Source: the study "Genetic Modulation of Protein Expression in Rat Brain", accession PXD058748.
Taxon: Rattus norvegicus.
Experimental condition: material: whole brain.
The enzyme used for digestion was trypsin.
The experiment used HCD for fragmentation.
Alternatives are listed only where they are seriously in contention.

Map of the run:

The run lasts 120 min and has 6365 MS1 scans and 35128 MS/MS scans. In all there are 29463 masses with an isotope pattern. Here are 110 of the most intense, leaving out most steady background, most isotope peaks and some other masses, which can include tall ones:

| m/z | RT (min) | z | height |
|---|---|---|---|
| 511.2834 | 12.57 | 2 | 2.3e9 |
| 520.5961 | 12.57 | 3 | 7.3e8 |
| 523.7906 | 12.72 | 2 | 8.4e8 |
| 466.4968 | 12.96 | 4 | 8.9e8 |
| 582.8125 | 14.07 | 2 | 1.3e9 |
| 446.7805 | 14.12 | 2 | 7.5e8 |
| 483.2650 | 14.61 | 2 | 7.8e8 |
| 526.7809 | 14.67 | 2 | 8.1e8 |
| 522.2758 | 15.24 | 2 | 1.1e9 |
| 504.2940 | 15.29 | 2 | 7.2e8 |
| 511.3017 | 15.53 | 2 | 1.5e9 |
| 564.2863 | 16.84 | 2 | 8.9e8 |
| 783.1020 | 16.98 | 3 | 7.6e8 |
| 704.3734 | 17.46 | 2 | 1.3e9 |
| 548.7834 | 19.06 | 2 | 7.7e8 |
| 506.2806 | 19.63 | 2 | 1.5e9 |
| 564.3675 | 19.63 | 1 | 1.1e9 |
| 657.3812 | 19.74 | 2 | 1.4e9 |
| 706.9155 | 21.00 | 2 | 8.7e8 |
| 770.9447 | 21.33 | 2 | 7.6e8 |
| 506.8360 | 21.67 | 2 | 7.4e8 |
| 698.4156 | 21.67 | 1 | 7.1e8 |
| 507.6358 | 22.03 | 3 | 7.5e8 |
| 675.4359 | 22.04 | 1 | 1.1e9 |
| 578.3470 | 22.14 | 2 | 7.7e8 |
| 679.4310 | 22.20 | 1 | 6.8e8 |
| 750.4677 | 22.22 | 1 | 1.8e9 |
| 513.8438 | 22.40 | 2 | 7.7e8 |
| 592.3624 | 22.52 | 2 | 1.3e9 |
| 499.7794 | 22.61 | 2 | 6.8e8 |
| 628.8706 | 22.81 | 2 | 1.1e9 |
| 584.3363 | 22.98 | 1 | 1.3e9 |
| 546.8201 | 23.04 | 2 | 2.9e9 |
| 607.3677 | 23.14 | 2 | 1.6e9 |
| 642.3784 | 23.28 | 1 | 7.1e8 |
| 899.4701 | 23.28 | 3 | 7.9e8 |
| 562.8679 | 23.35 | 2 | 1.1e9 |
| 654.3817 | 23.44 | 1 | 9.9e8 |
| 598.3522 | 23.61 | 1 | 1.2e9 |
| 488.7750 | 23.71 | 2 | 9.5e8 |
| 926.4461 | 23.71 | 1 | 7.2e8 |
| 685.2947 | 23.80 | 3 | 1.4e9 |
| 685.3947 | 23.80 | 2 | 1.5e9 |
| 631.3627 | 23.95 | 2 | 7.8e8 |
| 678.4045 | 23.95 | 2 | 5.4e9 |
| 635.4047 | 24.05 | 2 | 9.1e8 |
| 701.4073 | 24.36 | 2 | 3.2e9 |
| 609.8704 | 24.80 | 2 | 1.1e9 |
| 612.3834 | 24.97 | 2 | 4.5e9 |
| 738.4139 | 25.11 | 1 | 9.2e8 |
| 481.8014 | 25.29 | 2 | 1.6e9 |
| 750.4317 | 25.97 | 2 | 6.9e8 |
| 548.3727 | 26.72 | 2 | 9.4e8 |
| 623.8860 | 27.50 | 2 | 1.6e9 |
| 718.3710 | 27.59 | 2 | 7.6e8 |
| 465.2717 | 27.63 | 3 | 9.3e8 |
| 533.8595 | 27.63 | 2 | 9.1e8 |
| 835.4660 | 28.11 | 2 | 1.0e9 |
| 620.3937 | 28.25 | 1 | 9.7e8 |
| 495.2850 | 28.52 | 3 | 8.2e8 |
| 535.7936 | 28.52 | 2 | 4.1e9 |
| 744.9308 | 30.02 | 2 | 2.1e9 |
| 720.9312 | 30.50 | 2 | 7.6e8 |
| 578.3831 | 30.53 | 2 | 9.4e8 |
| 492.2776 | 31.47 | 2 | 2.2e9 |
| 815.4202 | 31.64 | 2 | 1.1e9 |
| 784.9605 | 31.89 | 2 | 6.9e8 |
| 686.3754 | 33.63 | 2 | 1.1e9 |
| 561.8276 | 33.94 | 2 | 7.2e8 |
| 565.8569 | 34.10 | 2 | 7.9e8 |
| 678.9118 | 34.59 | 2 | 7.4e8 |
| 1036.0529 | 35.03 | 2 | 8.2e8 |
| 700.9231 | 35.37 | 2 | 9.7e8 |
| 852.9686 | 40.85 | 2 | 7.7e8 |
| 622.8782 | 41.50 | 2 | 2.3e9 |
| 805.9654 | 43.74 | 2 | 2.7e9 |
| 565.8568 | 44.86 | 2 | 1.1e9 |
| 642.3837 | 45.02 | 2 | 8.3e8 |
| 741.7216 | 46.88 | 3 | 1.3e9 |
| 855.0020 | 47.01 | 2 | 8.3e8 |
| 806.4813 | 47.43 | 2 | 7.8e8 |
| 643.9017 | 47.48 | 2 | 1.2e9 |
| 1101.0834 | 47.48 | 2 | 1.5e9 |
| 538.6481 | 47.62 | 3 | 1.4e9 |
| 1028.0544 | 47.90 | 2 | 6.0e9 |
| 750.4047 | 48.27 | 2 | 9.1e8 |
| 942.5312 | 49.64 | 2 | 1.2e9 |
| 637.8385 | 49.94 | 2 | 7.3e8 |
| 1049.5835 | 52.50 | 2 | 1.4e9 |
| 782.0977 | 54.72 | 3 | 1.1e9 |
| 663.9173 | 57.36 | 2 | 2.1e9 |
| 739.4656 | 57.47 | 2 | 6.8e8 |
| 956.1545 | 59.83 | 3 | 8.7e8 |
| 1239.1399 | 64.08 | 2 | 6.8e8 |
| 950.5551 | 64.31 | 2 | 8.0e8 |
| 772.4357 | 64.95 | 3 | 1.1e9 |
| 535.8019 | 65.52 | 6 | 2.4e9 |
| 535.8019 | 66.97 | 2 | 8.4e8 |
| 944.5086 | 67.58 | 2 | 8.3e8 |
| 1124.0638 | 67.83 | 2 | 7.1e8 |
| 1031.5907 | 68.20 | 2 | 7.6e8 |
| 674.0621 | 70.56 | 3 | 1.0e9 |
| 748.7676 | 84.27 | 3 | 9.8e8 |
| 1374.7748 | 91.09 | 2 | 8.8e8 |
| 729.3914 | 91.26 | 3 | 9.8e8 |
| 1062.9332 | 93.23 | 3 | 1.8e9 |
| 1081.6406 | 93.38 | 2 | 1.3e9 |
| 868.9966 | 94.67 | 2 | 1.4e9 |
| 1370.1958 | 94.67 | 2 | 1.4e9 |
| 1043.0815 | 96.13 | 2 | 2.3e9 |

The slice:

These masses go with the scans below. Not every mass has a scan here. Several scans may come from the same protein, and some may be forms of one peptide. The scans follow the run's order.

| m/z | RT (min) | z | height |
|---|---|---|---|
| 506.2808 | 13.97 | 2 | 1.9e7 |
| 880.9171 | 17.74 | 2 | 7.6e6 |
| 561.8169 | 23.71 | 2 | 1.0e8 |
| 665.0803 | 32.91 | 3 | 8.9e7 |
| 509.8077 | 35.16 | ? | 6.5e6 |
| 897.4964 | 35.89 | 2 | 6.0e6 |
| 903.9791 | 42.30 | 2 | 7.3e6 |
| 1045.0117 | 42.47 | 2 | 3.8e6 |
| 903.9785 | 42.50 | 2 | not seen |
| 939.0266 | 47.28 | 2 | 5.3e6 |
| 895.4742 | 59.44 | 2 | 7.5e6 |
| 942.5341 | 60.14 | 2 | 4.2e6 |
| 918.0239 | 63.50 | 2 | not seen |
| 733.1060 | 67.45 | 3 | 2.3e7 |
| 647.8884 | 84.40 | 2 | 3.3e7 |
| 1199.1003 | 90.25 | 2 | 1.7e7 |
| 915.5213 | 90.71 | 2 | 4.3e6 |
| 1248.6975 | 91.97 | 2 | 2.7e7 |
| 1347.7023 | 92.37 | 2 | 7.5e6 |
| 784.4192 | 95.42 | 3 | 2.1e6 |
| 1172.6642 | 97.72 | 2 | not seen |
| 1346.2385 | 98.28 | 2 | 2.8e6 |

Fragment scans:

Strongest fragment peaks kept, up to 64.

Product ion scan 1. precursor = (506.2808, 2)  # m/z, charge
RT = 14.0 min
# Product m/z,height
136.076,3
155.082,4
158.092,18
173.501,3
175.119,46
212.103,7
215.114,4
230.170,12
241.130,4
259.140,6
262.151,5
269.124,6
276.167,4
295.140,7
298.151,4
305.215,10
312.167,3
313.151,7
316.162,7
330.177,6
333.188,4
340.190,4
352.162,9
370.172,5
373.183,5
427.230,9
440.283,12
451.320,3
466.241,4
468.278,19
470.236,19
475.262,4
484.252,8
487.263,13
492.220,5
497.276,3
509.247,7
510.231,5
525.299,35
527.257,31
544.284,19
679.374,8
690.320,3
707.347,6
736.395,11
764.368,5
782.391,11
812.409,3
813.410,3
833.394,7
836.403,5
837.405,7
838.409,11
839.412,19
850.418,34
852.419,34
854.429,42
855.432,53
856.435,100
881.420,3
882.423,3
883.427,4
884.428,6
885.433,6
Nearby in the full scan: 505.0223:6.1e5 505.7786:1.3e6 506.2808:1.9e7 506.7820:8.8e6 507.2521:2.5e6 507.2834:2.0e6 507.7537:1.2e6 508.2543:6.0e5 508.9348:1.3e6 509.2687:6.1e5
Candidates, best first: unassigned

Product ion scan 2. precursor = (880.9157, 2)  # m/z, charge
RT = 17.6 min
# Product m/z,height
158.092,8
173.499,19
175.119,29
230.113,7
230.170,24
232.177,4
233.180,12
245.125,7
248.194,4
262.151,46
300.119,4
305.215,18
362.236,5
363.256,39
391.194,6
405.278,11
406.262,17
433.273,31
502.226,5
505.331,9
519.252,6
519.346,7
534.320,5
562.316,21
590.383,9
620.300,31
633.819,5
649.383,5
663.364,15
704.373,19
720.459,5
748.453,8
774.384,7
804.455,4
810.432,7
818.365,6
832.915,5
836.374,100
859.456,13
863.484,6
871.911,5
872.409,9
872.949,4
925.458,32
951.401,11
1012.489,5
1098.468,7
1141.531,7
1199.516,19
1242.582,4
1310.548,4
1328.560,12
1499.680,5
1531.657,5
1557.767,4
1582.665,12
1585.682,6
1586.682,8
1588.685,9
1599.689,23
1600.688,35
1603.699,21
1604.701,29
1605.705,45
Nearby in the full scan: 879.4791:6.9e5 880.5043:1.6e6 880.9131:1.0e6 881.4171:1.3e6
Candidates, best first:
  (tmtpro)-QETFDSETQESR	99%
Explained peaks: y1 175.119 | y2 262.151 | y3 391.194 | y4 519.252 | y5 620.300 | y7 836.374 | y8 951.401 | y9 1098.468 | y10 1199.516 | y11 1328.560 | b1 433.273 | b2 562.316 | b3 663.364 | b4 810.432 | b5 925.458 | b6 1012.489 | b7 1141.531 | b8 1242.582 | b10 1499.680 | y1-NH3 158.092 | y2-NH3 245.125 | y4-NH3 502.226 | y7-H2O 818.365 | y11-H2O 1310.548 | a1 405.278 | a2 534.320 | precursor-H2O++ 871.911 | precursor-NH3++ 872.409 | internal TQ 230.113 | tag ion 305.215

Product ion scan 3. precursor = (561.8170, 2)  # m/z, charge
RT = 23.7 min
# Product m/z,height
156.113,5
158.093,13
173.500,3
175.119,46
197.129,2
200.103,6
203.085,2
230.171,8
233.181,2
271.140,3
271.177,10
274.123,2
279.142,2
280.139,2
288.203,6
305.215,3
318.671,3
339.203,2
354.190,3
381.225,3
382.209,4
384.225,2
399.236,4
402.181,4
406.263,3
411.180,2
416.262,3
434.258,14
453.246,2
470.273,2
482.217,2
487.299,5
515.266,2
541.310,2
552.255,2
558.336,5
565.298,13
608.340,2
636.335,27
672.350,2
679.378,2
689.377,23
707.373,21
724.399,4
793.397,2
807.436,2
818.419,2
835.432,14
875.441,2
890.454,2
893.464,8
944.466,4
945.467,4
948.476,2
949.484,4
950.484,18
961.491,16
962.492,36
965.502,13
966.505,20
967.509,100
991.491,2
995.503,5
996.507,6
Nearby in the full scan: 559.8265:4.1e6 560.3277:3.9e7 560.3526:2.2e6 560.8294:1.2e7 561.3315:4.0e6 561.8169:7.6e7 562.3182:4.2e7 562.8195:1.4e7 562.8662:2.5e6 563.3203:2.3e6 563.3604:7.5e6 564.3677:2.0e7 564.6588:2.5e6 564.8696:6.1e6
Candidates, best first:
  (tmtpro)-EMAAQLR	90%
  (tmtpro)-EMAAQIR	10%
These differ only by I and L, which have the same mass.
Explained peaks for the first candidate: y1 175.119 | y2 288.203 | y3 416.262 | y4 487.299 | y5 558.336 | y6 689.377 | b1 434.258 | b2 565.298 | b3 636.335 | b4 707.373 | b5 835.432 | y1-NH3 158.093 | y2-NH3 271.177 | y3-NH3 399.236 | y4-NH3 470.273 | y5-NH3 541.310 | y6-NH3 672.350 | a1 406.263 | a3 608.340 | a4 679.378 | a5 807.436 | internal AQ 200.103 | internal MA 203.085 | internal AAQ 271.140 | internal MAA 274.123 | internal AAQL 384.225 | internal MAAQ 402.181 | tag ion 305.215

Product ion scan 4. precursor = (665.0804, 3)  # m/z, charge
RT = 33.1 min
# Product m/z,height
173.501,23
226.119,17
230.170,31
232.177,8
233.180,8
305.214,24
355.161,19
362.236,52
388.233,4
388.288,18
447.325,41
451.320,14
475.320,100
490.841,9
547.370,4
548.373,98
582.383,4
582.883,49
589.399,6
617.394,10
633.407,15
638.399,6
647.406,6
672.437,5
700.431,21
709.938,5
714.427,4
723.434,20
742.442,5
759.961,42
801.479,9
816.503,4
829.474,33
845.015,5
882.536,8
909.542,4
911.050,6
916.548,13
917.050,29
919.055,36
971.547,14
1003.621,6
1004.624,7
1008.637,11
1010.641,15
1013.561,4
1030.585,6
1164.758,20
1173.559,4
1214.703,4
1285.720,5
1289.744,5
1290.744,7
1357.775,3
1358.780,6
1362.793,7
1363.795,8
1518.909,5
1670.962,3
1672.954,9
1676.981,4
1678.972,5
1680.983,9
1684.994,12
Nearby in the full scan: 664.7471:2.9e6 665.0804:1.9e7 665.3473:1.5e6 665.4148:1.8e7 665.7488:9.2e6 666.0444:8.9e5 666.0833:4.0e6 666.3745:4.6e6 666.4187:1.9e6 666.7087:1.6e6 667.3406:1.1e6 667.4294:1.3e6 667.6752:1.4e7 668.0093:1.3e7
Candidates, best first:
  (tmtpro)-GLPQEPSK(tmtpro)PK(tmtpro)	99%
Explained peaks: y1 451.320 | y2 548.373 | y3++ 490.841 | y5 1164.758 | y5++ 582.883 | y6++ 647.406 | y8 1518.909 | y8++ 759.961 | y9++ 816.503 | b1 362.236 | b2 475.320 | b4 700.431 | b5 829.474 | b7 1013.561 | b8++ 723.434 | y6-H2O++ 638.399 | b8-H2O++ 714.427 | a2 447.325 | a4 672.437 | a5 801.479 | internal PQ 226.119 | internal PQE 355.161 | internal PSK(tmtpro) 617.394 | internal PQEPSK(tmtpro) 971.547 | tag ion 305.214

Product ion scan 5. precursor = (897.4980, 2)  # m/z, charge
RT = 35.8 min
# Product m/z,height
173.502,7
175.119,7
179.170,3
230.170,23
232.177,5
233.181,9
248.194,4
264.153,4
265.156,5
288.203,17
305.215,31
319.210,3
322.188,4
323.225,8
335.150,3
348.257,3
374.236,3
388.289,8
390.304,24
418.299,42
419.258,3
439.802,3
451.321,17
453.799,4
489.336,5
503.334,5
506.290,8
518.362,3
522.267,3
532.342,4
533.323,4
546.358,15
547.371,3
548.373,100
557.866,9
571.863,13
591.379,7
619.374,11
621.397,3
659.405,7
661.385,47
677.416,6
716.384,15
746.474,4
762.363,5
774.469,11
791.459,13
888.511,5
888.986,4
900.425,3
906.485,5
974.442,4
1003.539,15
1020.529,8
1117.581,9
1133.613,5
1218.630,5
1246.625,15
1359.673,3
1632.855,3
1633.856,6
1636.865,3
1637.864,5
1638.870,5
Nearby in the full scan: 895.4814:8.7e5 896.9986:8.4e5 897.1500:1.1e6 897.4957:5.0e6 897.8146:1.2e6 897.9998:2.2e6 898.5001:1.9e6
Candidates, best first:
  (tmtpro)-IQDINDNEPK(tmtpro)	99%
Explained peaks: y1 451.321 | y2 548.373 | y3 677.416 | y4 791.459 | y5 906.485 | y6 1020.529 | y7 1133.613 | b1 418.299 | b2 546.358 | b3 661.385 | b4 774.469 | b5 888.511 | b6 1003.539 | b7 1117.581 | b8 1246.625 | y3-H2O 659.405 | y9-NH3 1359.673 | a1 390.304 | a2 518.362 | a4 746.474 | a8 1218.630 | precursor-NH3++ 888.986 | tag ion 305.215

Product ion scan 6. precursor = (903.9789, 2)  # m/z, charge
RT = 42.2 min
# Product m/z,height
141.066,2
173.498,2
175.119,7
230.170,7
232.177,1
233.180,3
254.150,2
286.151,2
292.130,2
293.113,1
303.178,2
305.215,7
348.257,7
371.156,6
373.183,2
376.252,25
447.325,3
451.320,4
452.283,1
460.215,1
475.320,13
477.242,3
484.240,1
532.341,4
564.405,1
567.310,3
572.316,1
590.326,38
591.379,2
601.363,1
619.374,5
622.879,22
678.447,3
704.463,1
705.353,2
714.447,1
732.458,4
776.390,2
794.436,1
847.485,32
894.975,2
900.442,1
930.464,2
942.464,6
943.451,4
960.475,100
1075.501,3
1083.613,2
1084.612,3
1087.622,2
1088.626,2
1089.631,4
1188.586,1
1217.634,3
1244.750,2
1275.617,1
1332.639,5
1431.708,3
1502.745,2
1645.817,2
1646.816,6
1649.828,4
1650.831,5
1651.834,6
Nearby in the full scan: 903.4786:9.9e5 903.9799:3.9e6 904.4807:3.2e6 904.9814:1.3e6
Candidates, best first:
  (tmtpro)-AVGSLDPSADLSSQR	99%
Explained peaks: y1 175.119 | y2 303.178 | y4 477.242 | y5 590.326 | y6 705.353 | y7 776.390 | y9 960.475 | y10 1075.501 | y11 1188.586 | y12 1275.617 | y13 1332.639 | y14 1431.708 | b1 376.252 | b2 475.320 | b3 532.341 | b4 619.374 | b5 732.458 | b6 847.485 | b10 1217.634 | y2-NH3 286.151 | y3-NH3 373.183 | y4-NH3 460.215 | y5-H2O 572.316 | y9-H2O 942.464 | y9-NH3 943.451 | b4-H2O 601.363 | b5-H2O 714.447 | a1 348.257 | a2 447.325 | a4 591.379 | a5 704.463 | precursor-H2O++ 894.975 | internal DPSA 371.156 | internal PSADL 484.240 | tag ion 305.215

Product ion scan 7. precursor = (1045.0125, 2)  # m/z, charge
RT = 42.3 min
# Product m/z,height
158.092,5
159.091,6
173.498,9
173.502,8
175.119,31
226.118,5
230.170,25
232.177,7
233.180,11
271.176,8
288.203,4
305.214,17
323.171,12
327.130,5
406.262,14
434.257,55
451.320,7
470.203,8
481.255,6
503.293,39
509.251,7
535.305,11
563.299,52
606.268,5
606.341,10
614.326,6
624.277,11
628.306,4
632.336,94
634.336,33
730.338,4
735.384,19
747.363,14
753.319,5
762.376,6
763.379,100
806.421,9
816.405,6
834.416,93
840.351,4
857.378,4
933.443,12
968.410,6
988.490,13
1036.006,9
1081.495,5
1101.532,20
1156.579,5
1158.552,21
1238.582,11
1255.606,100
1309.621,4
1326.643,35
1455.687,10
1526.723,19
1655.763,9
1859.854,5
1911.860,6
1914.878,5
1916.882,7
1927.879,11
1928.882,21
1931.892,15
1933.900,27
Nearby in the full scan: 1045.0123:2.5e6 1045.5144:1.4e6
Candidates, best first:
  (tmtpro)-EEAEAPGPAWDESQLR	99%
Explained peaks: y1 175.119 | y2 288.203 | y4 503.293 | y5 632.336 | y6 747.363 | y7 933.443 | y9 1101.532 | y10 1158.552 | y11 1255.606 | y11++ 628.306 | y12 1326.643 | y13 1455.687 | y14 1526.723 | y15 1655.763 | b1 434.257 | b2 563.299 | b3 634.336 | b4 763.379 | b5 834.416 | b7 988.490 | b9 1156.579 | y1-NH3 158.092 | y2-NH3 271.176 | y5-H2O 614.326 | y6-NH3 730.338 | y11-NH3 1238.582 | y12-NH3 1309.621 | b5-H2O 816.405 | a1 406.262 | a2 535.305 | a3 606.341 | a4 735.384 | a5 806.421 | precursor-H2O++ 1036.006 | internal APG 226.118 | internal APGP 323.171 | internal PAWD 470.203 | internal PGPAW 509.251 | internal PGPAWD 624.277 | immonium W 159.091 | tag ion 305.214

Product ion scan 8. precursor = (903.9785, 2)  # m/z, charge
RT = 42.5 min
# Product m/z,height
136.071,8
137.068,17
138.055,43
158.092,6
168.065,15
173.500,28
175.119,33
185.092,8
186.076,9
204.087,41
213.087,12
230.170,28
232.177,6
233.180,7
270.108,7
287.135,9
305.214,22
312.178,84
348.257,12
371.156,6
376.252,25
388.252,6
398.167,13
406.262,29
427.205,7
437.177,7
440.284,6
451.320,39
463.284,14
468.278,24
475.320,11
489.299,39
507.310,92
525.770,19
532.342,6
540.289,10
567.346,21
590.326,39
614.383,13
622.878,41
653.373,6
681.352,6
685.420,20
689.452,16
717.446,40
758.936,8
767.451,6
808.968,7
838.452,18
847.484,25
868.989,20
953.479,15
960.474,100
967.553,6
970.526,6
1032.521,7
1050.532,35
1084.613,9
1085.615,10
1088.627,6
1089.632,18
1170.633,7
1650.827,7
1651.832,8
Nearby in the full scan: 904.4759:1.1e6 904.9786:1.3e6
Same precursor as scan 6 and at about the same time. Recurring here: scan 6's b1, b2, b3, b6, y1, y5 and y9.
Candidates, best first:
  (tmtpro)-AVGSLDPSADLSSQR	90%
Explained peaks: y1 175.119 | y5 590.326 | y9 960.474 | b1 376.252 | b2 475.320 | b3 532.342 | b6 847.484 | y1-NH3 158.092 | a1 348.257 | internal DPSA 371.156 | tag ion 305.214

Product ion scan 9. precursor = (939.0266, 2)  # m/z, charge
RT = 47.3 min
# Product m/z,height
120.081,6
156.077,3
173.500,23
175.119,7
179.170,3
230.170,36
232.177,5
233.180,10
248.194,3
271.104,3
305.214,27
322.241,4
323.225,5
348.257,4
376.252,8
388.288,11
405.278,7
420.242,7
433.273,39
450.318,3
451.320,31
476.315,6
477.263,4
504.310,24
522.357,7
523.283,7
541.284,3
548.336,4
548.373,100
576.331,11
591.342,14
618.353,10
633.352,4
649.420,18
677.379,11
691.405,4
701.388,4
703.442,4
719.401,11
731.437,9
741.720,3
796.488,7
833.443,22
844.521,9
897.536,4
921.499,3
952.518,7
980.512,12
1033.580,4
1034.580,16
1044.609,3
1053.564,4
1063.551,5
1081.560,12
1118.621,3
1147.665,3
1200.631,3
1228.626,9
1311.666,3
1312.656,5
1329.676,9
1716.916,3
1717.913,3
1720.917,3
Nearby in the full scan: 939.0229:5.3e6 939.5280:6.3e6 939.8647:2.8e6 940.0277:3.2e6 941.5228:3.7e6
Candidates, best first:
  (tmtpro)-QASQNFTFTPK(tmtpro)	99%
Explained peaks: y1 451.320 | y2 548.373 | y3 649.420 | y4 796.488 | y5 897.536 | y6 1044.609 | b1 433.273 | b2 504.310 | b3 591.342 | b4 719.401 | b5 833.443 | b6 980.512 | b7 1081.560 | b8 1228.626 | b9 1329.676 | b4-H2O 701.388 | b7-H2O 1063.551 | b9-H2O 1311.666 | b9-NH3 1312.656 | a1 405.278 | a2 476.315 | a4 691.405 | a6 952.518 | a7 1053.564 | a8 1200.631 | immonium F 120.081 | tag ion 305.214

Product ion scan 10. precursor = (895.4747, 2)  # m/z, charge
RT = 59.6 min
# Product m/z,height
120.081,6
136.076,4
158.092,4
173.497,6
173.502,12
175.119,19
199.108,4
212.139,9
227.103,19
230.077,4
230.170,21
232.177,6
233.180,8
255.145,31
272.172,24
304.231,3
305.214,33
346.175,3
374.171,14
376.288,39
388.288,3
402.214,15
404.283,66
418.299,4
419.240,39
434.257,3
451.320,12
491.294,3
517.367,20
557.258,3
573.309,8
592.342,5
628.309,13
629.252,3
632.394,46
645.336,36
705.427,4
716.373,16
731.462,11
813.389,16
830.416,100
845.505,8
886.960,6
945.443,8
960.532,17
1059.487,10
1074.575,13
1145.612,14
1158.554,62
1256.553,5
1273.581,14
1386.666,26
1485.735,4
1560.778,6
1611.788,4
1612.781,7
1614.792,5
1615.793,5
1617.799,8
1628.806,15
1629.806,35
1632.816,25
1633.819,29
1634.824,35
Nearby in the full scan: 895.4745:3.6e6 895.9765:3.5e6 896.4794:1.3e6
Candidates, best first:
  (tmtpro)-VLDVNDNAPEFPR	99%
Explained peaks: y1 175.119 | y2 272.172 | y3 419.240 | y5 645.336 | y6 716.373 | y7 830.416 | y8 945.443 | y9 1059.487 | y10 1158.554 | y11 1273.581 | y12 1386.666 | b1 404.283 | b2 517.367 | b3 632.394 | b4 731.462 | b5 845.505 | b6 960.532 | b7 1074.575 | b8 1145.612 | y1-NH3 158.092 | y2-NH3 255.145 | y3-NH3 402.214 | y5-NH3 628.309 | y7-NH3 813.389 | y11-NH3 1256.553 | a1 376.288 | precursor-NH3++ 886.960 | internal PE-CO 199.108 | internal PE 227.103 | internal ND 230.077 | internal PEF 374.171 | immonium F 120.081 | tag ion 305.214

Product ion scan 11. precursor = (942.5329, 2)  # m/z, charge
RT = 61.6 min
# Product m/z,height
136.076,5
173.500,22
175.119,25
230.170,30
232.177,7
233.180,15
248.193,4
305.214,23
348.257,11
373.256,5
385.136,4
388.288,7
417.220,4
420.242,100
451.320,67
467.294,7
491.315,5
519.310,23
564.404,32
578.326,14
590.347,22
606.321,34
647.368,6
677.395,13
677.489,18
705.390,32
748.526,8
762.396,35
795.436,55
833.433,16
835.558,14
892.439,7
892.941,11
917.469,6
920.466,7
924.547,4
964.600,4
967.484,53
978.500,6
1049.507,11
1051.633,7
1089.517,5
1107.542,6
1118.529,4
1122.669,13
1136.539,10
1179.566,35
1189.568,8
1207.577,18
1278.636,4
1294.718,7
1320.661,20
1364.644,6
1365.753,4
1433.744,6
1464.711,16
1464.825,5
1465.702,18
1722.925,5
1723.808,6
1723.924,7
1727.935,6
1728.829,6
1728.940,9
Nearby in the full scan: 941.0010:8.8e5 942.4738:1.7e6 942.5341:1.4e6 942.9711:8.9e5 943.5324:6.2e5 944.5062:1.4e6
Candidates, best first:
  (tmtpro)-DVAGDASESALLK(tmtpro)	99%
Explained peaks: y1 451.320 | y2 564.404 | y3 677.489 | y4 748.526 | y5 835.558 | y6 964.600 | y7 1051.633 | y8 1122.669 | y10 1294.718 | y11 1365.753 | y12 1464.825 | b1 420.242 | b2 519.310 | b3 590.347 | b4 647.368 | b5 762.396 | b6 833.433 | b7 920.466 | b8 1049.507 | b9 1136.539 | b10 1207.577 | b11 1320.661 | b12 1433.744 | b9-H2O 1118.529 | b10-H2O 1189.568 | a2 491.315 | tag ion 305.214

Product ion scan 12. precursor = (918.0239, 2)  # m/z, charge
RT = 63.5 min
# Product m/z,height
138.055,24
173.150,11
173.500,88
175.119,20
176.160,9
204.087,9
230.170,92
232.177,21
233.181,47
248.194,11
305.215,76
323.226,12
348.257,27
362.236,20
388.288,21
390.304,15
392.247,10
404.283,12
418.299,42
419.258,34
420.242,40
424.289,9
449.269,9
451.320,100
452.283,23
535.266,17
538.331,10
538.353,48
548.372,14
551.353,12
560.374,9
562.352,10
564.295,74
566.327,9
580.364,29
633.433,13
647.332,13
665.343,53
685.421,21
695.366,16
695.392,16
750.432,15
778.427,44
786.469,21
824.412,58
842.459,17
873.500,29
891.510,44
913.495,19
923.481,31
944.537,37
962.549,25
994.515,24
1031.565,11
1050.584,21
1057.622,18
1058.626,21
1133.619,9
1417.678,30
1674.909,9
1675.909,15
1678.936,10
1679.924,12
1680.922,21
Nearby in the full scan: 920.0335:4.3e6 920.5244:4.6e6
Candidates, best first:
  (tmtpro)-GSDTILASTFSK(tmtpro)	99%
Explained peaks: y1 451.320 | y2 538.353 | y3 685.421 | y4 786.469 | y5 873.500 | y6 944.537 | y7 1057.622 | b1 362.236 | b2 449.269 | b3 564.295 | b4 665.343 | b5 778.427 | b6 891.510 | b7 962.549 | b4-H2O 647.332 | b8-H2O 1031.565 | a5 750.432 | tag ion 305.215 | y7 iso1 1058.626

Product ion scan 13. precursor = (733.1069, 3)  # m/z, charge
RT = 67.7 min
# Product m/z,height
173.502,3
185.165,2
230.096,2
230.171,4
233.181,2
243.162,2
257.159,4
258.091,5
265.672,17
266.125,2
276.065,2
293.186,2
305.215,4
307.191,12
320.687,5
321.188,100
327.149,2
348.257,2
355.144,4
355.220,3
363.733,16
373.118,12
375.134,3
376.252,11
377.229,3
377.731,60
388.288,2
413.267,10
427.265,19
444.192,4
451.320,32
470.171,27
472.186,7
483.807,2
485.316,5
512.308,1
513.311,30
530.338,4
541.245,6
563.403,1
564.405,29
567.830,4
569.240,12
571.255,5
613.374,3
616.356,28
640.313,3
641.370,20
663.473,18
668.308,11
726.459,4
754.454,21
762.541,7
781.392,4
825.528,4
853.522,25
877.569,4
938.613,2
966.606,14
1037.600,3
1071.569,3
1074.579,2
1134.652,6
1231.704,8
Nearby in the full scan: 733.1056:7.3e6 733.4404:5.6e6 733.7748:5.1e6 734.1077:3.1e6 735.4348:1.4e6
Candidates, best first:
  (tmtpro)-AHQLVLPPC(cam)DVVIK(tmtpro)	99%
Explained peaks: y1 451.320 | y2 564.405 | y3 663.473 | y4 762.541 | y5 877.569 | y6 1037.600 | y7 1134.652 | y7++ 567.830 | y8 1231.704 | y8++ 616.356 | b1 376.252 | b2 513.311 | b2++ 257.159 | b3 641.370 | b3++ 321.188 | b4 754.454 | b4++ 377.731 | b5 853.522 | b5++ 427.265 | b6 966.606 | b6++ 483.807 | a1 348.257 | a2 485.316 | a3 613.374 | a4 726.459 | a5 825.528 | a6 938.613 | internal PC(cam)-CO 230.096 | internal PC(cam) 258.091 | internal HQ 266.125 | internal C(cam)D 276.065 | internal PPC(cam) 355.144 | internal PC(cam)D 373.118 | internal C(cam)DV 375.134 | internal PPC(cam)D 470.171 | internal PC(cam)DV 472.186 | internal PPC(cam)DV 569.240 | internal PC(cam)DVV 571.255 | internal PPC(cam)DVV 668.308 | tag ion 305.215

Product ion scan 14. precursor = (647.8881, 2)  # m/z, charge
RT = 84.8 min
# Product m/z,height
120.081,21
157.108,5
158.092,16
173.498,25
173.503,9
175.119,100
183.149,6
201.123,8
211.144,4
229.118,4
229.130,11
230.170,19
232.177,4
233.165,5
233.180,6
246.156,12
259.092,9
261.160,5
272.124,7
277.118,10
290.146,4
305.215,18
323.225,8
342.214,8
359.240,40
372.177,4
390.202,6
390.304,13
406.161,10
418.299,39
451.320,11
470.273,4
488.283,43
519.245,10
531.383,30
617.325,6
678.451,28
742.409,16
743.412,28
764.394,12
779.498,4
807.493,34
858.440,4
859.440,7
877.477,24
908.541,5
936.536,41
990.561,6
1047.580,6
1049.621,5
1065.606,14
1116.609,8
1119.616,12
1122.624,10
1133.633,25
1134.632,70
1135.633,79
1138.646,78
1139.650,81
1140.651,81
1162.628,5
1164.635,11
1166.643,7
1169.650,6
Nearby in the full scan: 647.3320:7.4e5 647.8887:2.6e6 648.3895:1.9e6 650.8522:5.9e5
Candidates, best first:
  (tmtpro)-LLFEELAR	99%
Explained peaks: y1 175.119 | y2 246.156 | y3 359.240 | y4 488.283 | y5 617.325 | y6 764.394 | y7 877.477 | b1 418.299 | b2 531.383 | b3 678.451 | b4 807.493 | b5 936.536 | b6 1049.621 | y1-H2O 157.108 | y1-NH3 158.092 | y2-NH3 229.130 | y3-NH3 342.214 | y4-H2O 470.273 | a1 390.304 | a4 779.498 | a5 908.541 | internal EEL 372.177 | internal LFE 390.202 | internal FEE 406.161 | internal LFEE 519.245 | immonium F 120.081 | tag ion 305.215

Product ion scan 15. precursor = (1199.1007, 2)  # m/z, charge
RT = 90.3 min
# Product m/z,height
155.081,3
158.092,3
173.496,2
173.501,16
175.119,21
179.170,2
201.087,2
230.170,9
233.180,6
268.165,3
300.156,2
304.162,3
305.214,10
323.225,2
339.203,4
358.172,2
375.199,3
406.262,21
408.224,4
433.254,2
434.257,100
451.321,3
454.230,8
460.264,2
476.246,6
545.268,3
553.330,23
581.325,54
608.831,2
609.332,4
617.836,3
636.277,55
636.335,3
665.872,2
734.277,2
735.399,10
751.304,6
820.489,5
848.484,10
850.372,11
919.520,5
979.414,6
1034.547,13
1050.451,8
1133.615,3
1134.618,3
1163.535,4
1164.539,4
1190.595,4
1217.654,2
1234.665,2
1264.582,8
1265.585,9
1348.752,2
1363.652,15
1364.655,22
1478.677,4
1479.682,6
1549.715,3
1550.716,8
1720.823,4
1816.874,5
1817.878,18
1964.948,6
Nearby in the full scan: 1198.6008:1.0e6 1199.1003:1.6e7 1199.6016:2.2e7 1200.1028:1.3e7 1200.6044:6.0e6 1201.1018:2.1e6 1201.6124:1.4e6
Candidates, best first:
  (tmtpro)-EFPGLADVTIAEVDC(cam)TAER	99%
Explained peaks: y1 175.119 | y2 304.162 | y3 375.199 | y4 476.246 | y5 636.277 | y6 751.304 | y7 850.372 | y8 979.414 | y9 1050.451 | y10 1163.535 | y11 1264.582 | y12 1363.652 | y13 1478.677 | y14 1549.715 | y17 1816.874 | b1 434.257 | b2 581.325 | b4 735.399 | b5 848.484 | b6 919.520 | b7 1034.547 | b8 1133.615 | b9 1234.665 | y1-NH3 158.092 | y3-NH3 358.172 | y6-NH3 734.277 | a1 406.262 | a2 553.330 | a5 820.489 | precursor-NH3++ 1190.595 | internal PG 155.081 | internal AE 201.087 | internal PGL 268.165 | internal LAD 300.156 | internal PGLA 339.203 | internal PGLAD 454.230 | tag ion 305.214 | b8 iso1 1134.618 | y10 iso1 1164.539 | y11 iso1 1265.585 | y12 iso1 1364.655 | y13 iso1 1479.682

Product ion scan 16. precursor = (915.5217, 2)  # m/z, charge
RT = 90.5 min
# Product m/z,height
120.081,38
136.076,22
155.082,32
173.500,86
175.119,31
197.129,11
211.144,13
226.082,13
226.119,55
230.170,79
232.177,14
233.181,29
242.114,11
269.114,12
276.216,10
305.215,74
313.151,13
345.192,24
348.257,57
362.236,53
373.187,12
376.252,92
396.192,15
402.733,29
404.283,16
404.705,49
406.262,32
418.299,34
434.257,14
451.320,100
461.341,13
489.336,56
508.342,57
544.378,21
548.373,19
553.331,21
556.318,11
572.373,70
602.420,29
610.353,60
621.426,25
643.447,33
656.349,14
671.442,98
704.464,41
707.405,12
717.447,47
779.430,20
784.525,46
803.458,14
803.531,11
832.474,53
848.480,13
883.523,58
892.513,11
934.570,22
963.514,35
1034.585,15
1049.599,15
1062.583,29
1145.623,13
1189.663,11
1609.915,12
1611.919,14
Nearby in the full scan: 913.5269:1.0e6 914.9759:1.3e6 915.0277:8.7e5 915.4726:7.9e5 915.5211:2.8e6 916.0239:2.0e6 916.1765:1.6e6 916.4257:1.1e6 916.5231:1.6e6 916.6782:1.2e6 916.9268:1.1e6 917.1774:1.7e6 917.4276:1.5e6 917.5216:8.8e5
Candidates, best first:
  (tmtpro)-AILDDMVM(ox)LGK(tmtpro)	99%
Explained peaks: y1 451.320 | y2 508.342 | y3 621.426 | b1 376.252 | b2 489.336 | b3 602.420 | b4 717.447 | b5 832.474 | b6 963.514 | b7 1062.583 | y4-CH4SO 704.464 | y5-CH4SO 803.531 | y6-CH4SO 934.570 | y7-CH4SO 1049.599 | b8-CH4SO 1145.623 | a1 348.257 | a2 461.341 | a7 1034.585 | precursor-CH4SO++ 883.523 | tag ion 305.215

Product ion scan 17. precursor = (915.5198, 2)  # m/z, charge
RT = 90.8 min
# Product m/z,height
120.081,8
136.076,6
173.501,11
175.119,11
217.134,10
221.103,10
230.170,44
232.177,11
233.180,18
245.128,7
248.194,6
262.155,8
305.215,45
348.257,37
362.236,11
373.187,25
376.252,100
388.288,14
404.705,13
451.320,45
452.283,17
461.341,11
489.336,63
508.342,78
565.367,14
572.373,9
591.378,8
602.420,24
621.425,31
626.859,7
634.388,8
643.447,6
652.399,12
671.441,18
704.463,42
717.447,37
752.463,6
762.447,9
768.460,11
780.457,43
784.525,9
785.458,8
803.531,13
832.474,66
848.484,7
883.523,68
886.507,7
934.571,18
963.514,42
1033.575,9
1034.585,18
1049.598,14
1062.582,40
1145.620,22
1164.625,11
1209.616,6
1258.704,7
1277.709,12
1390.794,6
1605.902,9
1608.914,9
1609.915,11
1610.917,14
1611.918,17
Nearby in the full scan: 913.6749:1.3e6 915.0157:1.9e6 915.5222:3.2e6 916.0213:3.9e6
The same precursor as scan 16 and at about the same time. Recurring here: scan 16's b3, b4, b5, b6, b7, y1, y2 and y3.
Candidates, best first:
  (tmtpro)-AILDDMVM(ox)LGK(tmtpro)	99%
Explained peaks: y1 451.320 | y2 508.342 | y3 621.425 | y4 768.460 | b1 376.252 | b2 489.336 | b3 602.420 | b4 717.447 | b5 832.474 | b6 963.514 | b7 1062.582 | b8 1209.616 | y4-CH4SO 704.463 | y5-CH4SO 803.531 | y6-CH4SO 934.571 | y7-CH4SO 1049.598 | y8-CH4SO 1164.625 | y9-CH4SO 1277.709 | y10-CH4SO 1390.794 | b8-CH4SO 1145.620 | b9-CH4SO 1258.704 | a1 348.257 | a2 461.341 | a7 1034.585 | precursor-CH4SO++ 883.523 | tag ion 305.215

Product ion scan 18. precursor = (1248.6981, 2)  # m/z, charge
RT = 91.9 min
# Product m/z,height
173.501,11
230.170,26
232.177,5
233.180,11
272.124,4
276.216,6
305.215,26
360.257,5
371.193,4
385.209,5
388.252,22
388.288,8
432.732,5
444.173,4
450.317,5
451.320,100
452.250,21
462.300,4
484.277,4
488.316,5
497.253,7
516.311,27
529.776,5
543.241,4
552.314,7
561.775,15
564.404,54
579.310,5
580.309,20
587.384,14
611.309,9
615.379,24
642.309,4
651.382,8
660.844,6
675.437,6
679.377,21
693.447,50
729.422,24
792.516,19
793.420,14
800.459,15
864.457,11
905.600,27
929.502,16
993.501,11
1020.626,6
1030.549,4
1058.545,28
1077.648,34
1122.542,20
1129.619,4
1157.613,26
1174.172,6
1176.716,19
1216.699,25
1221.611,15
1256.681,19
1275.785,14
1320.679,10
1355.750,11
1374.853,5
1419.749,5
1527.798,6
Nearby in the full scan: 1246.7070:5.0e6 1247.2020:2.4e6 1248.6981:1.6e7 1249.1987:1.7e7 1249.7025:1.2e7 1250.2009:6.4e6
Candidates, best first:
  (tmtpro)-M(ox)QVNAEEVVVGDLVEIK(tmtpro)	99%
Explained peaks: y1 451.320 | y2 564.404 | y3 693.447 | y4 792.516 | y5 905.600 | y6 1020.626 | y7 1077.648 | y8 1176.716 | y9 1275.785 | y10 1374.853 | b1 452.250 | b2 580.309 | b3 679.377 | b4 793.420 | b5 864.457 | b6 993.501 | b7 1122.542 | b8 1221.611 | b9 1320.679 | b10 1419.749 | y3-H2O 675.437 | b2-CH4SO 516.311 | b3-CH4SO 615.379 | b4-CH4SO 729.422 | b5-CH4SO 800.459 | b6-CH4SO 929.502 | b7-CH4SO 1058.545 | b8-CH4SO 1157.613 | b9-CH4SO 1256.681 | b10-CH4SO 1355.750 | b12-CH4SO 1527.798 | a2 552.314 | a3 651.382 | precursor-CH4SO++ 1216.699 | internal VGD 272.124 | internal VVGD 371.193 | internal VGDL 385.209 | internal NAEE 444.173 | tag ion 305.215

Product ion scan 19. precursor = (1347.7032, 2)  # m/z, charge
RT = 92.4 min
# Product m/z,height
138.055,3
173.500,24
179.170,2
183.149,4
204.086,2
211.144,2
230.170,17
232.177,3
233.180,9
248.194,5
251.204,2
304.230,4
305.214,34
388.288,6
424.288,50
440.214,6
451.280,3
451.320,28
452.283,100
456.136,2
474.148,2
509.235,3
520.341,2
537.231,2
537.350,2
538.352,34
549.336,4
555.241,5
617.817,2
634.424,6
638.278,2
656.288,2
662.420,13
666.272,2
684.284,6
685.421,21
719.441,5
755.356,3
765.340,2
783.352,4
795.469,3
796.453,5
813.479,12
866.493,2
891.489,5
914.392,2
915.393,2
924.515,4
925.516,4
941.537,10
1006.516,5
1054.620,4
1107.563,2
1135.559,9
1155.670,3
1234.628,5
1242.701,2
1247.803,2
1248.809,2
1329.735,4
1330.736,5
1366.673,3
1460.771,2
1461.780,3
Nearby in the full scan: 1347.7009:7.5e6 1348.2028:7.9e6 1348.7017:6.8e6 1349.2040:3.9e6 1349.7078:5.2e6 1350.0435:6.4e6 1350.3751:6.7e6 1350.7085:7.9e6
Candidates, best first:
  (tmtpro)-FPLGGDDEVMSSTLQQFSK(tmtpro)	99%
Explained peaks: y1 451.320 | y2 538.352 | y3 685.421 | y4 813.479 | y5 941.537 | y6 1054.620 | y7 1155.670 | y8 1242.701 | y9 1329.735 | y10 1460.771 | b1 452.283 | b2 549.336 | b3 662.420 | b4 719.441 | b6 891.489 | b7 1006.516 | b8 1135.559 | b9 1234.628 | y2-H2O 520.341 | y4-H2O 795.469 | y4-NH3 796.453 | y5-NH3 924.515 | a1 424.288 | a3 634.424 | a8 1107.563 | internal PL-CO 183.149 | internal PL 211.144 | internal PLGGD 440.214 | internal PLGGDD 555.241 | tag ion 305.214 | y5-NH3 iso1 925.516 | y9 iso1 1330.736 | y10 iso1 1461.780

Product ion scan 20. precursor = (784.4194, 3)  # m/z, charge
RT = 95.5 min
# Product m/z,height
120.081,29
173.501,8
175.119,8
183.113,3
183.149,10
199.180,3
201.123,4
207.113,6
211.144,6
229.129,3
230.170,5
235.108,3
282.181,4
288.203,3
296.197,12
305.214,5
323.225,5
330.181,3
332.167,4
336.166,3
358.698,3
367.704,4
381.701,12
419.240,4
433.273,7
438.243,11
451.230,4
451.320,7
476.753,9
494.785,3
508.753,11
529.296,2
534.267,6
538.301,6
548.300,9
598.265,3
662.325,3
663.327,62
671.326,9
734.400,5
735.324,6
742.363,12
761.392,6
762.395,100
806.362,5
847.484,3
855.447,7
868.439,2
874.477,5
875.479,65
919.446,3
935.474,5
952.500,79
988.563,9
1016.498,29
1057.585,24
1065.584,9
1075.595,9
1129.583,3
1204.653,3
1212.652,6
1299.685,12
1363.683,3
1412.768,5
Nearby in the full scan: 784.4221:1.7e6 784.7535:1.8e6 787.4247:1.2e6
Candidates, best first:
  (tmtpro)-QDDVLISFLPLAHM(ox)FER	99%
Explained peaks: y1 175.119 | y3 451.230 | y4 598.265 | y5 735.324 | y6 806.362 | y7 919.446 | y8 1016.498 | y8++ 508.753 | y9 1129.583 | y11 1363.683 | b1 433.273 | b2 548.300 | b3 663.327 | b4 762.395 | b5 875.479 | b6 988.563 | b7 1075.595 | y4-CH4SO 534.267 | y5-CH4SO 671.326 | y6-CH4SO 742.363 | y7-CH4SO 855.447 | y8-CH4SO 952.500 | y8-CH4SO++ 476.753 | y9-CH4SO 1065.584 | y10-CH4SO 1212.652 | y11-CH4SO 1299.685 | y12-CH4SO 1412.768 | b7-H2O 1057.585 | b8-H2O 1204.653 | a4 734.400 | a5 847.484 | internal IS-H2O 183.113 | internal LP-CO 183.149 | internal IS 201.123 | internal SF-CO 207.113 | internal LP 211.144 | internal SF 235.108 | internal PLA 282.181 | internal PLAH 419.240 | immonium F 120.081 | tag ion 305.214

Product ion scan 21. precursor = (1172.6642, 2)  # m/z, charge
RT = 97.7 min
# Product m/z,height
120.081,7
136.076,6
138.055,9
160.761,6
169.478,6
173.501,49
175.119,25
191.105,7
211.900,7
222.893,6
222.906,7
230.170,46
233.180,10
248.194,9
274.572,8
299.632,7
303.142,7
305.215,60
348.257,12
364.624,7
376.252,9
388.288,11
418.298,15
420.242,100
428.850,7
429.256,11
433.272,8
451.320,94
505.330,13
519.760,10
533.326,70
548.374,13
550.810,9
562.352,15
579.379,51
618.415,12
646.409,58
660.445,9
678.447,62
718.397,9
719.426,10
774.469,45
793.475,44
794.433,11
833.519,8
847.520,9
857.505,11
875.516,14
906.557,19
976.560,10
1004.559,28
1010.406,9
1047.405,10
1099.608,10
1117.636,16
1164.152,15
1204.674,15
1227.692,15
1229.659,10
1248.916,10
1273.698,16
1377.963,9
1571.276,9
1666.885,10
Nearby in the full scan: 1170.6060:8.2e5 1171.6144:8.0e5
Candidates, best first:
  (tmtpro)-DLLQTELSSFLDVQK(tmtpro)	99%
Explained peaks: y1 451.320 | y2 579.379 | y3 678.447 | y4 793.475 | y5 906.557 | y8 1227.692 | b1 420.242 | b2 533.326 | b3 646.409 | b4 774.469 | b5 875.516 | b6 1004.559 | b7 1117.636 | b8 1204.674 | b12 1666.885 | y2-NH3 562.352 | b5-H2O 857.505 | b9-H2O 1273.698 | a2 505.330 | a3 618.415 | a5 847.520 | a6 976.560 | precursor-NH3++ 1164.152 | immonium F 120.081 | tag ion 305.215

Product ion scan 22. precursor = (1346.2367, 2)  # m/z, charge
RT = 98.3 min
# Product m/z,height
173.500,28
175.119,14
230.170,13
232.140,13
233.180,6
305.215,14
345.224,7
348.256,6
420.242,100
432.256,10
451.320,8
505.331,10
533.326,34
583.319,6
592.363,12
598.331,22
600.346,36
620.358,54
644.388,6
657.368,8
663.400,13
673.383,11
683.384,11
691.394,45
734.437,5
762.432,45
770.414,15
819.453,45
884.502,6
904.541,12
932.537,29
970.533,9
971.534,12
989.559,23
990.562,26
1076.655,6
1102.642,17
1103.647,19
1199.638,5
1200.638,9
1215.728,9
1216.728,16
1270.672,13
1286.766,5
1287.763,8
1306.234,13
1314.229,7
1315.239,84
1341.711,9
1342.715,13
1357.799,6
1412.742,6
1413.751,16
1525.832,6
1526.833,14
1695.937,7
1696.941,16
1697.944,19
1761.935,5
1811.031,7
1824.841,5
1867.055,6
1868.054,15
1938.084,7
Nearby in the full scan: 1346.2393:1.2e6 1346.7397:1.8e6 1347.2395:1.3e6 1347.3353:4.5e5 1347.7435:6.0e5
Candidates, best first:
  (tmtpro)-DLSAAGIGLLAAATQSLSM(ox)PASLGR	99%
Explained peaks: y1 175.119 | y2 232.140 | y3 345.224 | y4 432.256 | y6 600.346 | b1 420.242 | b2 533.326 | b3 620.358 | b4 691.394 | b5 762.432 | b6 819.453 | b7 932.537 | b8 989.559 | b9 1102.642 | b10 1215.728 | b11 1286.766 | b12 1357.799 | y6-NH3 583.319 | y7-CH4SO 683.384 | y8-CH4SO 770.414 | y10-CH4SO 970.533 | y12-CH4SO 1199.638 | y13-CH4SO 1270.672 | y14-CH4SO 1341.711 | y15-CH4SO 1412.742 | y16-CH4SO 1525.832 | y18-CH4SO 1695.937 | b4-H2O 673.383 | a2 505.331 | a3 592.363 | a4 663.400 | a5 734.437 | a7 904.541 | precursor-CH4SO++ 1314.229 | tag ion 305.215 | b8 iso1 990.562 | b9 iso1 1103.647 | y14-CH4SO iso1 1342.715

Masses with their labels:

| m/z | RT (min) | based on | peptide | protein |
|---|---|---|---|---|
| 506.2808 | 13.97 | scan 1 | unassigned | - |
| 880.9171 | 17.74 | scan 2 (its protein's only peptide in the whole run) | (tmtpro)-QETFDSETQESR | Cacnb2 (rests on one peptide) |
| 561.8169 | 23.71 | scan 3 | (tmtpro)-EMAAQLR | Nefh |
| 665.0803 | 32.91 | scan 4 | (tmtpro)-GLPQEPSK(tmtpro)PK(tmtpro) | Nefh |
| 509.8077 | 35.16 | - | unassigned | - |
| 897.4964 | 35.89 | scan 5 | (tmtpro)-IQDINDNEPK(tmtpro) | Cdh20 (or a close relative) |
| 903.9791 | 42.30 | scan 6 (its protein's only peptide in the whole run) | (tmtpro)-AVGSLDPSADLSSQR | Ptprt (rests on one peptide) |
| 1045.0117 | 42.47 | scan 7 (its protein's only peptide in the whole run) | (tmtpro)-EEAEAPGPAWDESQLR | Hif1an (rests on one peptide) |
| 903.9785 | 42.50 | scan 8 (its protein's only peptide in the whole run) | (tmtpro)-AVGSLDPSADLSSQR | Ptprt (rests on one peptide) |
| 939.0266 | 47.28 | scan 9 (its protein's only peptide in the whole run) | (tmtpro)-QASQNFTFTPK(tmtpro) | Nars2 (rests on one peptide) |
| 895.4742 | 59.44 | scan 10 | (tmtpro)-VLDVNDNAPEFPR | Cdh20 |
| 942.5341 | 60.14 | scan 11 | (tmtpro)-DVAGDASESALLK(tmtpro) | Atp1a3 |
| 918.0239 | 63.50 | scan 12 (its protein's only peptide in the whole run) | (tmtpro)-GSDTILASTFSK(tmtpro) | Wdr4 (rests on one peptide) |
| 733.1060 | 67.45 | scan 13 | (tmtpro)-AHQLVLPPC(cam)DVVIK(tmtpro) | Fam120a |
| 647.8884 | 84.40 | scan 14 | (tmtpro)-LLFEELAR | Pkm |
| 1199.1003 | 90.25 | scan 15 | (tmtpro)-EFPGLADVTIAEVDC(cam)TAER | Txndc5 |
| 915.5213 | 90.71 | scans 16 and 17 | (tmtpro)-AILDDMVM(ox)LGK(tmtpro) | Acsl6 (or a close relative) |
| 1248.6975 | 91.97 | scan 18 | (tmtpro)-M(ox)QVNAEEVVVGDLVEIK(tmtpro) | Atp1a3 |
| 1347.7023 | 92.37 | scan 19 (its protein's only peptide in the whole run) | (tmtpro)-FPLGGDDEVMSSTLQQFSK(tmtpro) | Appl1 (rests on one peptide) |
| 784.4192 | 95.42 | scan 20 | (tmtpro)-QDDVLISFLPLAHM(ox)FER | Acsl6 (or a close relative) |
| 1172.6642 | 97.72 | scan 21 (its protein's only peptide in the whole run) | (tmtpro)-DLLQTELSSFLDVQK(tmtpro) | S100a1 (rests on one peptide) |
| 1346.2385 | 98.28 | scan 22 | (tmtpro)-DLSAAGIGLLAAATQSLSM(ox)PASLGR | Matr3 |

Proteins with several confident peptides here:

- Scans 3 and 4: 2 peptides of Neurofilament heavy polypeptide (Nefh, P16884). These scans cover residues 373-379 and 1032-1041 of its 1072 residues.
- Scans 5 and 10: 2 peptides of Cadherin-20 (Cdh20, Q5DWV1). These scans cover residues 155-164 and 484-496 of its 801 residues. 1 of the peptides could also come from a close relative.
- Scans 11 and 18: 2 peptides of Sodium/potassium-transporting ATPase subunit alpha-3 (Atp1a3, P06687). These scans cover residues 168-184 and 436-448 of its 1013 residues.
- Scans 16, 17 and 20: 2 peptides of Isoform 2 of Long-chain-fatty-acid--CoA ligase 6 (Acsl6, P33124-2). These scans cover residues 312-328 and 633-643 of its 697 residues. Each could also come from a close relative.